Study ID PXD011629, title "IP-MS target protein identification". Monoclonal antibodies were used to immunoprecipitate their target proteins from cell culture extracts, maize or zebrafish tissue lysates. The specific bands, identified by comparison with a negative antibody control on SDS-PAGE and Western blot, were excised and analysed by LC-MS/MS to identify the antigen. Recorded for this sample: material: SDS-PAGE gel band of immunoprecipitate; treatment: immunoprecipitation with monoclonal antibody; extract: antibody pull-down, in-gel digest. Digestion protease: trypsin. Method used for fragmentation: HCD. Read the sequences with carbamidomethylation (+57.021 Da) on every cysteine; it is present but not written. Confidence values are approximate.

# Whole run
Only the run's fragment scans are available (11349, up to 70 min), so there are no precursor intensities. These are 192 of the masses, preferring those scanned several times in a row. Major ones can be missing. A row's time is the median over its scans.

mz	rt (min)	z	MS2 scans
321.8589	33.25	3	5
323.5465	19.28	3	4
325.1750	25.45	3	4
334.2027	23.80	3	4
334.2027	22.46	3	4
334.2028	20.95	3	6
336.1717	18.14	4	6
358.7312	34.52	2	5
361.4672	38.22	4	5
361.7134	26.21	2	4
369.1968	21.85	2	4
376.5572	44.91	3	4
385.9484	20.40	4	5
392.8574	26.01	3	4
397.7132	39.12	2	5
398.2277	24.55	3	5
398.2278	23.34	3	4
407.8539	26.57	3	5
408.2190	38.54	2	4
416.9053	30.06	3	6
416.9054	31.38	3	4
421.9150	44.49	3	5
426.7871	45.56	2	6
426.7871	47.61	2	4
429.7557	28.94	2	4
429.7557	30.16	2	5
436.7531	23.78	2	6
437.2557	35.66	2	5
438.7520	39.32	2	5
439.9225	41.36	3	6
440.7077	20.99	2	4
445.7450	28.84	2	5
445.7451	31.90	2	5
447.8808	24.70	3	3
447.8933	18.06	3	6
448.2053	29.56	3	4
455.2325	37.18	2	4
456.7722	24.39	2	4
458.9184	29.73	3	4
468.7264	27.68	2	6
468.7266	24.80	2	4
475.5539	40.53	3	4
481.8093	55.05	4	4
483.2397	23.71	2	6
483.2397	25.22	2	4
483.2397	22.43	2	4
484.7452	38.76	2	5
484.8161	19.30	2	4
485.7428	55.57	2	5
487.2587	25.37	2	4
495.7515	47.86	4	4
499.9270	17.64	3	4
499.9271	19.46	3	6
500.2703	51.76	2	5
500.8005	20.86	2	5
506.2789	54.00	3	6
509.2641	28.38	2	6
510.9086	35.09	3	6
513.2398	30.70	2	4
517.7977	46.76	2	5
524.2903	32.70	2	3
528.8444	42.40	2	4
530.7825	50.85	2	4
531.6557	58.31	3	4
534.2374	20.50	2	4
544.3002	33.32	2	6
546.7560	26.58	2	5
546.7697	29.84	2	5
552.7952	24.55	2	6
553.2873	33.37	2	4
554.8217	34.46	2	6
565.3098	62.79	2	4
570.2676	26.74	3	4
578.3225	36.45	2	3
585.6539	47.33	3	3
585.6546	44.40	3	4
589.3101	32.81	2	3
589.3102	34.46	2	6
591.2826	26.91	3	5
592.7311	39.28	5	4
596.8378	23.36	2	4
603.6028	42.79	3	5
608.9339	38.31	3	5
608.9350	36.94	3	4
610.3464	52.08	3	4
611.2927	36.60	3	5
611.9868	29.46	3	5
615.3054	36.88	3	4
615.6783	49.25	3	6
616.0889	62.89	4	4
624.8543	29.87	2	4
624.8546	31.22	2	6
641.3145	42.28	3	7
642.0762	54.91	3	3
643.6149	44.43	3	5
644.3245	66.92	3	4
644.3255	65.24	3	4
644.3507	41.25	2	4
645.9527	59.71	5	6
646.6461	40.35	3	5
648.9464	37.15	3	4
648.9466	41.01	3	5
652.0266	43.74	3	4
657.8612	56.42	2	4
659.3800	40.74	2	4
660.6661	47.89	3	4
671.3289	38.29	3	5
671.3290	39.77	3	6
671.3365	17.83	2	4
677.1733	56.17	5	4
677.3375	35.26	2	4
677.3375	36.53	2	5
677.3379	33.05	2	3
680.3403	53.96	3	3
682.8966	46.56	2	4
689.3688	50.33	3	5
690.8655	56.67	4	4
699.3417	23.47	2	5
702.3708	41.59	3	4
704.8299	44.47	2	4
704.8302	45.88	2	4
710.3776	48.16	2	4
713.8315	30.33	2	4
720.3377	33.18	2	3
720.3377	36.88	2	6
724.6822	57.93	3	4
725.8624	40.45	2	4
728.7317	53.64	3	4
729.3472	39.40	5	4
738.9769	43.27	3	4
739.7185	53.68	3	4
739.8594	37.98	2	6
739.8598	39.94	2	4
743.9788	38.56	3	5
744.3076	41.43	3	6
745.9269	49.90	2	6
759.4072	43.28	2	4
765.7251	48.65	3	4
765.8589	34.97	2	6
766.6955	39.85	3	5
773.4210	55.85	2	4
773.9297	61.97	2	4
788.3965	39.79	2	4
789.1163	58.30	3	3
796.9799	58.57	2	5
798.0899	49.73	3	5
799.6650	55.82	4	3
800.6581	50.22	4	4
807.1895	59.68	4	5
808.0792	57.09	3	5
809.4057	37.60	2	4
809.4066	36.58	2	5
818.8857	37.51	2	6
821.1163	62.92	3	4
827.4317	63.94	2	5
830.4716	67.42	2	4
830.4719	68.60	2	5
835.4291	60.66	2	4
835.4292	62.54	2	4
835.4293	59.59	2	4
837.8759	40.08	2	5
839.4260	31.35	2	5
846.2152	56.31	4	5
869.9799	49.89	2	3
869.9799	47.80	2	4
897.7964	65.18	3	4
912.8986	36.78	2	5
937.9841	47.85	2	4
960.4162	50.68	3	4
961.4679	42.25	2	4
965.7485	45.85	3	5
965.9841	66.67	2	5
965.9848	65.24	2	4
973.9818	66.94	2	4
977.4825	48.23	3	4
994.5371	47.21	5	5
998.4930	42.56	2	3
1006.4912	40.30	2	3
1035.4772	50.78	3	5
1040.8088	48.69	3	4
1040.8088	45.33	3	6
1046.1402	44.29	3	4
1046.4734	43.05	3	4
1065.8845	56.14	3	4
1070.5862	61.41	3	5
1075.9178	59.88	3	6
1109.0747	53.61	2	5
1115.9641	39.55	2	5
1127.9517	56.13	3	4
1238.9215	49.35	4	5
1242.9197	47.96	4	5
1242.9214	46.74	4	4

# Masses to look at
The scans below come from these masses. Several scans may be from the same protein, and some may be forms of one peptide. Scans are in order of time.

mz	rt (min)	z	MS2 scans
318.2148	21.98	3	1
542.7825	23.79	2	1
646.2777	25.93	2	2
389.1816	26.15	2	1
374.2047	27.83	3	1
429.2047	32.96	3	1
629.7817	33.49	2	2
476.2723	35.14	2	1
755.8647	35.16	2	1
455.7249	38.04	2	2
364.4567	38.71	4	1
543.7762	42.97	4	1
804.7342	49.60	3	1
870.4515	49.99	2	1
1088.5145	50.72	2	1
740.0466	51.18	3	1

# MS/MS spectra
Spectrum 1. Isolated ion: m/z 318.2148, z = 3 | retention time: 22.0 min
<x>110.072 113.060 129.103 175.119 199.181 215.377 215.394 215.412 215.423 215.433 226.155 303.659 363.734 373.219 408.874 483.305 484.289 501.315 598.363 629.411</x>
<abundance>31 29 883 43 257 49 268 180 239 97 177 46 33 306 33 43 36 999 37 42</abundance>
What it could be:
- KKPLLPTR	90%
Source protein: Uncharacterized protein (A0A804NP40, Zea mays)
Assigned peaks: b2^2 (129.103) | y1 (175.119) | y3 (373.219)

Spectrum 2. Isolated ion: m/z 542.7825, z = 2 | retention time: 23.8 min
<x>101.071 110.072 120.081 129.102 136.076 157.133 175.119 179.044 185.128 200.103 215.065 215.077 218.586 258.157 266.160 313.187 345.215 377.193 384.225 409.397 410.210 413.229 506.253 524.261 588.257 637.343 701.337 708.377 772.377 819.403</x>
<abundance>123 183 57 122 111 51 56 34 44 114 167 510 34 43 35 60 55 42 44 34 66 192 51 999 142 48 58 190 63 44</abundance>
What it could be:
- LAQALHEM[+15.9949]R	99%
Source protein: Lamin-B1 (LMNB1, P20700, Homo sapiens)
Assigned peaks: imm Q (101.071) | imm H (110.072) | a2 (157.133) | y1 (175.119) | b2 (185.128) | y2-CH4SO (258.157) | b3 (313.187) | b4 (384.225) | y4-CH4SO (524.261) | y4 (588.257) | y5-CH4SO (637.343) | y5 (701.337) | y6-CH4SO (708.377) | y6 (772.377)

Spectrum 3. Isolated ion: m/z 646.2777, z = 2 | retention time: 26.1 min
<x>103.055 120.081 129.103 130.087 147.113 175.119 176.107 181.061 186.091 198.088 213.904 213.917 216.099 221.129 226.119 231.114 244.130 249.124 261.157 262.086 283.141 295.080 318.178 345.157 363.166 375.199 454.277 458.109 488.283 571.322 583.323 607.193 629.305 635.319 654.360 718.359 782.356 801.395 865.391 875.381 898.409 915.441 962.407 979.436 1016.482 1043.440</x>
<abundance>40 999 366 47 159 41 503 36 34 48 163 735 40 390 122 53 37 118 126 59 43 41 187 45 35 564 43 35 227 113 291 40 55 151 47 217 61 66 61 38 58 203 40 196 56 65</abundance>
What it could be: no peptide assigned

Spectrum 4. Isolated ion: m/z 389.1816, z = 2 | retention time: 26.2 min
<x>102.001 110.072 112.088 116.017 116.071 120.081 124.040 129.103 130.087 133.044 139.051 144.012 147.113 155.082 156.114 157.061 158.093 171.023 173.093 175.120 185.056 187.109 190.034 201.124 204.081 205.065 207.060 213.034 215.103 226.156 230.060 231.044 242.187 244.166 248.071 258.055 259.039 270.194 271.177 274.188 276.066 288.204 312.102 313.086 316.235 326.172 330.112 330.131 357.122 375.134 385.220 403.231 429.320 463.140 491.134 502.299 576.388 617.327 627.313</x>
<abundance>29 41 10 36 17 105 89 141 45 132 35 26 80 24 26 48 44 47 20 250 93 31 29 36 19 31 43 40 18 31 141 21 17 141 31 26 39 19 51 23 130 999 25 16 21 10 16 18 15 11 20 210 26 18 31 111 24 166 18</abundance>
What it could be:
- [+42.0106]-MSGGDLR	90%
Source protein: Taperin (tprn, A0A8M2BCS9, Danio rerio)
Assigned peaks: imm R-NH3 (112.088) | y1-NH3 (158.093) | y1 (175.120) | y2-H2O (270.194) | y2-NH3 (271.177) | y2 (288.204) | b4-H2O (357.122) | b4 (375.134) | y3-H2O (385.220) | y3 (403.231)

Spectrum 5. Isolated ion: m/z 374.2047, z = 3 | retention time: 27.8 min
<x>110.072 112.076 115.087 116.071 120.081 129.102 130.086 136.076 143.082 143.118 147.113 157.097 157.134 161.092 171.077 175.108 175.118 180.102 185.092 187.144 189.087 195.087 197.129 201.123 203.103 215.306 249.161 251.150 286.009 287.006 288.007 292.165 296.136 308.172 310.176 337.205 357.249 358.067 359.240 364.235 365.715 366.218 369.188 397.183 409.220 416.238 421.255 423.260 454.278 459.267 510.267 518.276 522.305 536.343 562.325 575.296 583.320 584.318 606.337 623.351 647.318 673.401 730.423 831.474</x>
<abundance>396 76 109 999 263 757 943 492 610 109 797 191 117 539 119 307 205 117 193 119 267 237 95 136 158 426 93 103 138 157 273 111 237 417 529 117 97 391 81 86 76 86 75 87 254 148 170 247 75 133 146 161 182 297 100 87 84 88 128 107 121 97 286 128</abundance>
What it could be:
- STTTGHLIYK	99%
Source protein: Elongation factor 1-alpha 1 (EEF1A1, P68104, Homo sapiens) (or a close relative)
Assigned peaks: imm H (110.072) | y1-H2O (129.102) | y1-NH3 (130.086) | imm Y (136.076) | y1 (147.113) | a2 (161.092) | b2-H2O (171.077) | b2 (189.087) | y2-H2O (292.165) | internal TGH (296.136) | internal GHL (308.172) | y2 (310.176) | y5^2 (337.205) | internal HLI (364.235) | y6^2 (365.715) | internal TTGH (397.183) | internal TGHL (409.220) | y7^2 (416.238) | internal GHLI (421.255) | y3 (423.260) | y4 (536.343) | y5 (673.401) | y6 (730.423) | y7 (831.474)

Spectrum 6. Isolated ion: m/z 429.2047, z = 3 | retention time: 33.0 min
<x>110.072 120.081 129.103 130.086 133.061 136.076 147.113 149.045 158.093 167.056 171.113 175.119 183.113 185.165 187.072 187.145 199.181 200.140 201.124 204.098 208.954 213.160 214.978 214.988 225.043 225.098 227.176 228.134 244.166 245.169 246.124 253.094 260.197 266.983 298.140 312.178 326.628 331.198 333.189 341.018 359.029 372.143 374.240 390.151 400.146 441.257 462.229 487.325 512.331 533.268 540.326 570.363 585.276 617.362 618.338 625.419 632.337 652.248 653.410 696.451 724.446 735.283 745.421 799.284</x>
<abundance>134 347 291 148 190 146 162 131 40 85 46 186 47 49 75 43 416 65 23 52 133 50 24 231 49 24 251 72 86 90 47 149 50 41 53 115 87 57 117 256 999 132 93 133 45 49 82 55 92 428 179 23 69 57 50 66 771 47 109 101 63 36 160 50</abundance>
What it could be:
- DHHFDM[+15.9949]INIK	99%
Source protein: NADH dehydrogenase [ubiquinone] 1 alpha subcomplex assembly factor 4 (NDUFAF4, Q9P032, Homo sapiens)
Assigned peaks: imm H (110.072) | imm F (120.081) | y1-H2O (129.103) | y1-NH3 (130.086) | y1 (147.113) | a2 (225.098) | y4^2 (244.166) | b2 (253.094) | y2 (260.197) | b5^2 (326.628) | b3-H2O (372.143) | y3 (374.240) | b3 (390.151) | b6^2 (400.146) | y4 (487.325) | y5-CH4SO (570.363) | b5 (652.248) | b6-CH4SO (735.283) | b6 (799.284)

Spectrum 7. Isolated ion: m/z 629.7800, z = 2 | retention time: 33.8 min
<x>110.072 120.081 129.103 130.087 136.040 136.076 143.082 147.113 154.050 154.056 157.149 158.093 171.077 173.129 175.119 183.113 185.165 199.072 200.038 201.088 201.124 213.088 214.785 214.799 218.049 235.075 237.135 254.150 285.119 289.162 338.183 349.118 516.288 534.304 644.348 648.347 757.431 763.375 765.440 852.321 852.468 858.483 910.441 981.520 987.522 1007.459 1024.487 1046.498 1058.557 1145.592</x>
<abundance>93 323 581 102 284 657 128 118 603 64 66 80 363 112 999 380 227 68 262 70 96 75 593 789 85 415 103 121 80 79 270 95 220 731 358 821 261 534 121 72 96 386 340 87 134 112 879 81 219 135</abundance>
What it could be:
- SM[+15.9949]NFDNPVYR	99%
Source protein: Low-density lipoprotein receptor-related protein 8 (LRP8, Q14114, Homo sapiens)
Assigned peaks: imm F (120.081) | imm Y (136.076) | y1-NH3 (158.093) | b2-CH4SO (171.077) | y1 (175.119) | b2 (235.075) | b3-CH4SO (285.119) | y2 (338.183) | b3 (349.118) | y4 (534.304) | y5 (648.347) | y6 (763.375) | y7 (910.441) | y8-NH3 (1007.459) | y8 (1024.487)

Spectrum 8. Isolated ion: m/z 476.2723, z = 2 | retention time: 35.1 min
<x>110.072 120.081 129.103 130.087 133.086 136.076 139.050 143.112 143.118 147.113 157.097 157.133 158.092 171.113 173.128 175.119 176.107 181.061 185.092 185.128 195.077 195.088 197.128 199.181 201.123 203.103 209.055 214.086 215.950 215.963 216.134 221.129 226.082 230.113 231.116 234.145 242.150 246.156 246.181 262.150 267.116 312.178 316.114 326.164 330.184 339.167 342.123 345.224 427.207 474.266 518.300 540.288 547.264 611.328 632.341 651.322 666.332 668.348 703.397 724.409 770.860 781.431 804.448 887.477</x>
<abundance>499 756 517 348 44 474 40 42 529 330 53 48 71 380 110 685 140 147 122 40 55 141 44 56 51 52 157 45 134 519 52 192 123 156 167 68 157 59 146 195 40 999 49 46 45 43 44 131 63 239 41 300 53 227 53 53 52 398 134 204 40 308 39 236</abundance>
What it could be:
- GLLQLDHR	99%
Source protein: Radical S-adenosyl methionine domain-containing protein 1, mitochondrial (RSAD1, Q9HA92, Homo sapiens)
Assigned peaks: imm H (110.072) | a2 (143.118) | y1-NH3 (158.092) | b2 (171.113) | y1 (175.119) | y2 (312.178) | y5-NH3^2 (326.164) | y3 (427.207) | y4 (540.288) | y5-NH3 (651.322) | y5 (668.348) | y6 (781.431)

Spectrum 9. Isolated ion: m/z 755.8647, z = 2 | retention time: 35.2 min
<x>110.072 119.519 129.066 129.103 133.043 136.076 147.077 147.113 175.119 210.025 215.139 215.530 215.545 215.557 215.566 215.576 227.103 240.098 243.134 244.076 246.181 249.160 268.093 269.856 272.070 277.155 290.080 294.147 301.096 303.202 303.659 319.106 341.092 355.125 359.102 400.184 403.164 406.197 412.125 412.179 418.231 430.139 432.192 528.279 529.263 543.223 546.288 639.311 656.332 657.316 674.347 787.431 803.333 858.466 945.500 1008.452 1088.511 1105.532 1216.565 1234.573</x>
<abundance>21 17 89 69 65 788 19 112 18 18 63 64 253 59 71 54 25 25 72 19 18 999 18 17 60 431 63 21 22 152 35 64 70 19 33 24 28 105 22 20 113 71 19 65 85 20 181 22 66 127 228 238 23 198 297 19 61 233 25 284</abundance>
What it could be:
- YLECSALQQDGVK	99%
Source protein: Rho-related GTP-binding protein RhoG (RHOG, P84095, Homo sapiens)
Assigned peaks: y1-H2O (129.103) | imm C(cam) (133.043) | imm Y (136.076) | y1 (147.113) | internal LE-CO (215.139) | internal LE (243.134) | y2 (246.181) | a2 (249.160) | internal EC-H2O (272.070) | b2 (277.155) | internal EC (290.080) | internal CSA-H2O (301.096) | y3 (303.202) | internal CSA (319.106) | internal QDGV (400.184) | internal LEC (403.164) | b3 (406.197) | y4 (418.231) | internal CSAL (432.192) | y5-H2O (528.279) | y5-NH3 (529.263) | y5 (546.288) | y6-H2O (656.332) | y6-NH3 (657.316) | y6 (674.347) | y7 (787.431) | y8 (858.466) | y9 (945.500) | y10-NH3 (1088.511) | y10 (1105.532) | y11-H2O (1216.565) | y11 (1234.573)

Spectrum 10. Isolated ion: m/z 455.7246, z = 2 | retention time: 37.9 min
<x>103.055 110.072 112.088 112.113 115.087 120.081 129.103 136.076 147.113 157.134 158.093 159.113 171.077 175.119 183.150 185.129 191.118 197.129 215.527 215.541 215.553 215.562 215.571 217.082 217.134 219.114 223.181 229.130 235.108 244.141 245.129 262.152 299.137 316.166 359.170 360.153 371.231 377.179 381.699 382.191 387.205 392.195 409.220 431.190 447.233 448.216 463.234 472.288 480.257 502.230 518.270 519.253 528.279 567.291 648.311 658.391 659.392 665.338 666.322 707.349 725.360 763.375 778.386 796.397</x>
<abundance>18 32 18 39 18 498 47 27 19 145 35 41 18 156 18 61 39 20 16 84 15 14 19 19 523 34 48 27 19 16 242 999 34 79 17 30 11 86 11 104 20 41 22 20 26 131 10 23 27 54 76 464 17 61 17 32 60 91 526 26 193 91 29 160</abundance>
What it could be:
- FPAEGYAR	75%
Source protein: Neprosin PEP catalytic domain-containing protein (Zm00014a_018775, A0A3L6E9Q9, Zea mays), if the peptide is right
Assigned peaks: imm R-NH3 (112.088) | imm F (120.081) | imm Y (136.076) | y1-NH3 (158.093) | y1 (175.119) | a2 (217.134) | y2-NH3 (229.130) | internal YA (235.108) | b2 (245.129) | b3 (316.166) | y7^2 (382.191) | y3-NH3 (392.195) | y3 (409.220) | b5 (502.230) | y6-H2O (648.311) | y6 (666.322) | y7 (763.375)
Likely interfering peptide: FPFAANSR [z=2] - y2 (262.152) | y4 (447.233) | b4 (463.234) | y5 (518.270) | y6 (665.338)

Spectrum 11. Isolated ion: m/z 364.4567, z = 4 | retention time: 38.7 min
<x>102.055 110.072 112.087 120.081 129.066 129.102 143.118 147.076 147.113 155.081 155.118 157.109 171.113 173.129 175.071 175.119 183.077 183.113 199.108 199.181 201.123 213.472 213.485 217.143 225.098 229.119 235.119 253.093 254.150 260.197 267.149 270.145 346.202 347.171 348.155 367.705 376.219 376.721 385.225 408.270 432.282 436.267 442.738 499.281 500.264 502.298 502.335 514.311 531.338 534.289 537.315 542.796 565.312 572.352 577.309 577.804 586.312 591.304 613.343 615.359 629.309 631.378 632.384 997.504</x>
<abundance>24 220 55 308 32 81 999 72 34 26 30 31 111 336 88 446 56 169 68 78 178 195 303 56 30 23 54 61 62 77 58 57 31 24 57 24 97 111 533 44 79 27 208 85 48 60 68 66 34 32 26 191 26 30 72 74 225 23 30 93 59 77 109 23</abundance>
What it could be:
- GLLSSLDHTSIRR	99%
Source protein: Cytochrome c1, heme protein, mitochondrial (CYC1, P08574, Homo sapiens)
Assigned peaks: imm H (110.072) | imm R-NH3 (112.087) | a2 (143.118) | internal SS-CO (147.076) | y1-H2O (157.109) | b2 (171.113) | internal LS-CO (173.129) | internal SS (175.071) | y1 (175.119) | internal LS-H2O (183.113) | internal LS (201.123) | internal DH-CO (225.098) | internal LD (229.119) | internal DH (253.093) | y6-H2O^2 (376.219) | y6^2 (385.225) | y7^2 (442.738) | y8^2 (499.281) | y4-NH3 (514.311) | y4 (531.338) | y9-NH3^2 (534.289) | y9^2 (542.796) | y10-H2O^2 (577.309) | y10-NH3^2 (577.804) | y10^2 (586.312) | y5-NH3 (615.359) | y5 (632.384)

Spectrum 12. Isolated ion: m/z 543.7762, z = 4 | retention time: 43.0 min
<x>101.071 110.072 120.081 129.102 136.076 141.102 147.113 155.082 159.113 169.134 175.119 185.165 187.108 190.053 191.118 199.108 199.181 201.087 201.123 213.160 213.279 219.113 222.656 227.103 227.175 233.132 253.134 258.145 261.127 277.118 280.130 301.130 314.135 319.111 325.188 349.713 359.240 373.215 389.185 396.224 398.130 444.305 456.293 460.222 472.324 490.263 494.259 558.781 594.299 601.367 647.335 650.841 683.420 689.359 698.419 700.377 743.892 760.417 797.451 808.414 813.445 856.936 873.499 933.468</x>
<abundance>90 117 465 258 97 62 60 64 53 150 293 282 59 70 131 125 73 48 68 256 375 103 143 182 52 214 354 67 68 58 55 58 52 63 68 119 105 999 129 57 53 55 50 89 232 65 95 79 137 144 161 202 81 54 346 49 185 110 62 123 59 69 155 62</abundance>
What it could be:
- M[+15.9949]LQAPESVLAEHYQDLRR	99%
Source protein: Nucleoside diphosphate kinase, mitochondrial (NME4, O00746, Homo sapiens)
Assigned peaks: imm Q (101.071) | imm H (110.072) | imm Y (136.076) | y1 (175.119) | y3^2 (222.656) | a2 (233.132) | b2 (261.127) | internal PES (314.135) | b3-CH4SO (325.188) | b3 (389.185) | b4-CH4SO (396.224) | y3 (444.305) | b4 (460.222) | y7^2 (494.259) | y8^2 (558.781) | y9^2 (594.299) | y10^2 (650.841) | y11^2 (700.377) | y12^2 (743.892) | y13^2 (808.414) | y14^2 (856.936)
Likely interfering peptide: IKFDQSVDPEIIAR [z=3] - y3 (359.240) | y4 (472.324) | y5 (601.367) | y6 (698.419) | y7 (813.445) | b8 (933.468)

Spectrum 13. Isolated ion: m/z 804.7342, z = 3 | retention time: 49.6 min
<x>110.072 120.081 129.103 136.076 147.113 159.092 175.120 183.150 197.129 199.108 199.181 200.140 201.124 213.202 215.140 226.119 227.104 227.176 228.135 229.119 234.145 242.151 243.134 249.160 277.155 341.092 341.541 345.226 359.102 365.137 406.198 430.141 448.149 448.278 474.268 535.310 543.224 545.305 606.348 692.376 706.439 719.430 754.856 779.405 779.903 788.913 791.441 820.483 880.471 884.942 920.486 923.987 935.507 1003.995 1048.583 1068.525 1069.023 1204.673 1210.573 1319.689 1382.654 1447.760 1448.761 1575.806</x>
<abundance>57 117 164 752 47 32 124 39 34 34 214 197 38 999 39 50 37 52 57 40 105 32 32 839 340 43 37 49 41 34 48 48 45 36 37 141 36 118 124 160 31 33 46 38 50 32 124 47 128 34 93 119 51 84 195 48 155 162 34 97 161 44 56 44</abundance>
Against scan 9, this peptide measures about 901.47 Da heavier. Recurring here: that scan's b2 and b3. Moved by the same mass: that scan's y1 to 1048.583 (y9 here), y3 to 1204.673 (y11 here), y4 to 1319.689 (y12 here), y5 to 1447.760 (y13 here), y6 to 1575.806 (y14 here).
What it could be:
- YLECSALQQDGVKEVFAEAVR	99%
Source protein: Rho-related GTP-binding protein RhoG (RHOG, P84095, Homo sapiens)
Assigned peaks: imm F (120.081) | imm Y (136.076) | y1 (175.120) | internal EV-CO (201.124) | internal LE-CO (215.140) | internal EV (229.119) | internal LQ (242.151) | internal LE (243.134) | a2 (249.160) | b2 (277.155) | y3 (345.226) | b3 (406.198) | internal ECSA (448.149) | y4 (474.268) | y5 (545.305) | y6 (692.376) | y14-H2O^2 (779.405) | y14-NH3^2 (779.903) | y7 (791.441) | y16^2 (880.471) | y8 (920.486) | y17^2 (923.987) | y18^2 (1003.995) | y9 (1048.583) | y19^2 (1068.525) | y11 (1204.673) | y12 (1319.689) | y13 (1447.760) | y13+i (1448.761) | y14 (1575.806)

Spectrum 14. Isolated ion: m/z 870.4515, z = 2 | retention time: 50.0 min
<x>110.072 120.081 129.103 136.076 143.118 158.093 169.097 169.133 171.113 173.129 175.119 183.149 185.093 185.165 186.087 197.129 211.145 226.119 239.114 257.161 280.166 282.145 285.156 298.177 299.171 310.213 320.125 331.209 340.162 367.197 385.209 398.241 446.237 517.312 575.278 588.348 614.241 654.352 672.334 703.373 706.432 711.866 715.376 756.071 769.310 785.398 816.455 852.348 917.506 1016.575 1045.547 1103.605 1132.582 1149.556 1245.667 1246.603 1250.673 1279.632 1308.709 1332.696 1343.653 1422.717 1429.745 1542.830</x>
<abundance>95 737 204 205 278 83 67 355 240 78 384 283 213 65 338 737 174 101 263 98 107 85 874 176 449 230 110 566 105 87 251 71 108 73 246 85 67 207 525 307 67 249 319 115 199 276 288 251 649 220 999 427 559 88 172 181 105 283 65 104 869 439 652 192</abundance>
What it could be: no peptide assigned
Several fragments fit a peptide of similar m/z: VPLPSLSPTMQAGTIAR [z=2] - y1 (175.119) | b2 (197.129) | b3 (310.213) | y5 (517.312) | y6 (588.348) | y10 (1045.547) | y11 (1132.582) | y12 (1245.667) | y13 (1332.696) | y14 (1429.745) | y15 (1542.830)

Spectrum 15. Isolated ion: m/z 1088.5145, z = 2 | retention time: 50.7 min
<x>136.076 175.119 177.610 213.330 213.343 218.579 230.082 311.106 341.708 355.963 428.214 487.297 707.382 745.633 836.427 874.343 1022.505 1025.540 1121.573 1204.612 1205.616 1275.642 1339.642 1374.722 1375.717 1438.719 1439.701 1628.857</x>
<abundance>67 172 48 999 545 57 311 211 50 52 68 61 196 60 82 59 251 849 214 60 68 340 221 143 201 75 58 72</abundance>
What it could be:
- YM[+15.9949]SSGPVVAM[+15.9949]VWEGYNVVR	99%
Source protein: Nucleoside diphosphate kinase, mitochondrial (NME4, O00746, Homo sapiens)
Assigned peaks: imm Y (136.076) | y1 (175.119) | b2 (311.106) | y4 (487.297) | y6 (707.382) | y7 (836.427) | y8 (1022.505) | y9 (1121.573) | y10-CH4SO (1204.612) | y10-CH4SO+i (1205.616) | y11-CH4SO (1275.642) | y11 (1339.642) | y12-CH4SO (1374.722) | y12-CH4SO+i (1375.717) | y12 (1438.719)

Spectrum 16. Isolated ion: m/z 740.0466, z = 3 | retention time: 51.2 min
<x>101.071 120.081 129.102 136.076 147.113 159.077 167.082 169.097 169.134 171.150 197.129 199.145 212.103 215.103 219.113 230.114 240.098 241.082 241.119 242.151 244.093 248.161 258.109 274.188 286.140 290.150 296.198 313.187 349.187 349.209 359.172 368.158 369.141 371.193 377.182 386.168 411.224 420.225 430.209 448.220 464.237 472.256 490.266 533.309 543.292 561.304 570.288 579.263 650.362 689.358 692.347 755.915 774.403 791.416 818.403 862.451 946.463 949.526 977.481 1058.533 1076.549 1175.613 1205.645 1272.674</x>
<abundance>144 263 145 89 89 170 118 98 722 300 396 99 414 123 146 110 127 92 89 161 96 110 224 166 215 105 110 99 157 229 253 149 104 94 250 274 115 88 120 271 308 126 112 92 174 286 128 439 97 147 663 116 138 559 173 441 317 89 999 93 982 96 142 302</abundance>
What it could be: not identified

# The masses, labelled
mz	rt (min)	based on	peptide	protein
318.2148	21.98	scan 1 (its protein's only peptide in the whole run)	KKPLLPTR	Uncharacterized protein (A0A804NP40) (rests on one peptide)
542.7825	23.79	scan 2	LAQALHEM[+15.9949]R	LMNB1
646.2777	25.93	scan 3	unknown	-
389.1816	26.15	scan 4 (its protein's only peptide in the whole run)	[+42.0106]-MSGGDLR	tprn (rests on one peptide)
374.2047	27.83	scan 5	STTTGHLIYK	EEF1A1 (or a close relative)
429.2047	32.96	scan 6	DHHFDM[+15.9949]INIK	NDUFAF4
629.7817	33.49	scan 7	SM[+15.9949]NFDNPVYR	LRP8
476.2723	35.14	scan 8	GLLQLDHR	RSAD1
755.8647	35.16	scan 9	YLECSALQQDGVK	RHOG
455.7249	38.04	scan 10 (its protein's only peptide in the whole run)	FPAEGYAR (uncertain)	Neprosin PEP catalytic domain-containing protein (A0A3L6E9Q9), if the peptide is right (rests on one peptide)
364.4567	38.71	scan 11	GLLSSLDHTSIRR	CYC1
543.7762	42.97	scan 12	M[+15.9949]LQAPESVLAEHYQDLRR	NME4
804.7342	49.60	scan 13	YLECSALQQDGVKEVFAEAVR	RHOG
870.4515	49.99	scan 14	unknown	-
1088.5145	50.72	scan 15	YM[+15.9949]SSGPVVAM[+15.9949]VWEGYNVVR	NME4
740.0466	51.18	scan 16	unknown	-

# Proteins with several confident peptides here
- Scans 9 and 13: 2 peptides of Rho-related GTP-binding protein RhoG (RHOG, P84095, Homo sapiens). These scans cover residues 154-174 of its 191 residues.
- Scans 12 and 15: 2 peptides of Nucleoside diphosphate kinase, mitochondrial (NME4, O00746, Homo sapiens). These scans cover residues 73-90 and 100-118 of its 187 residues.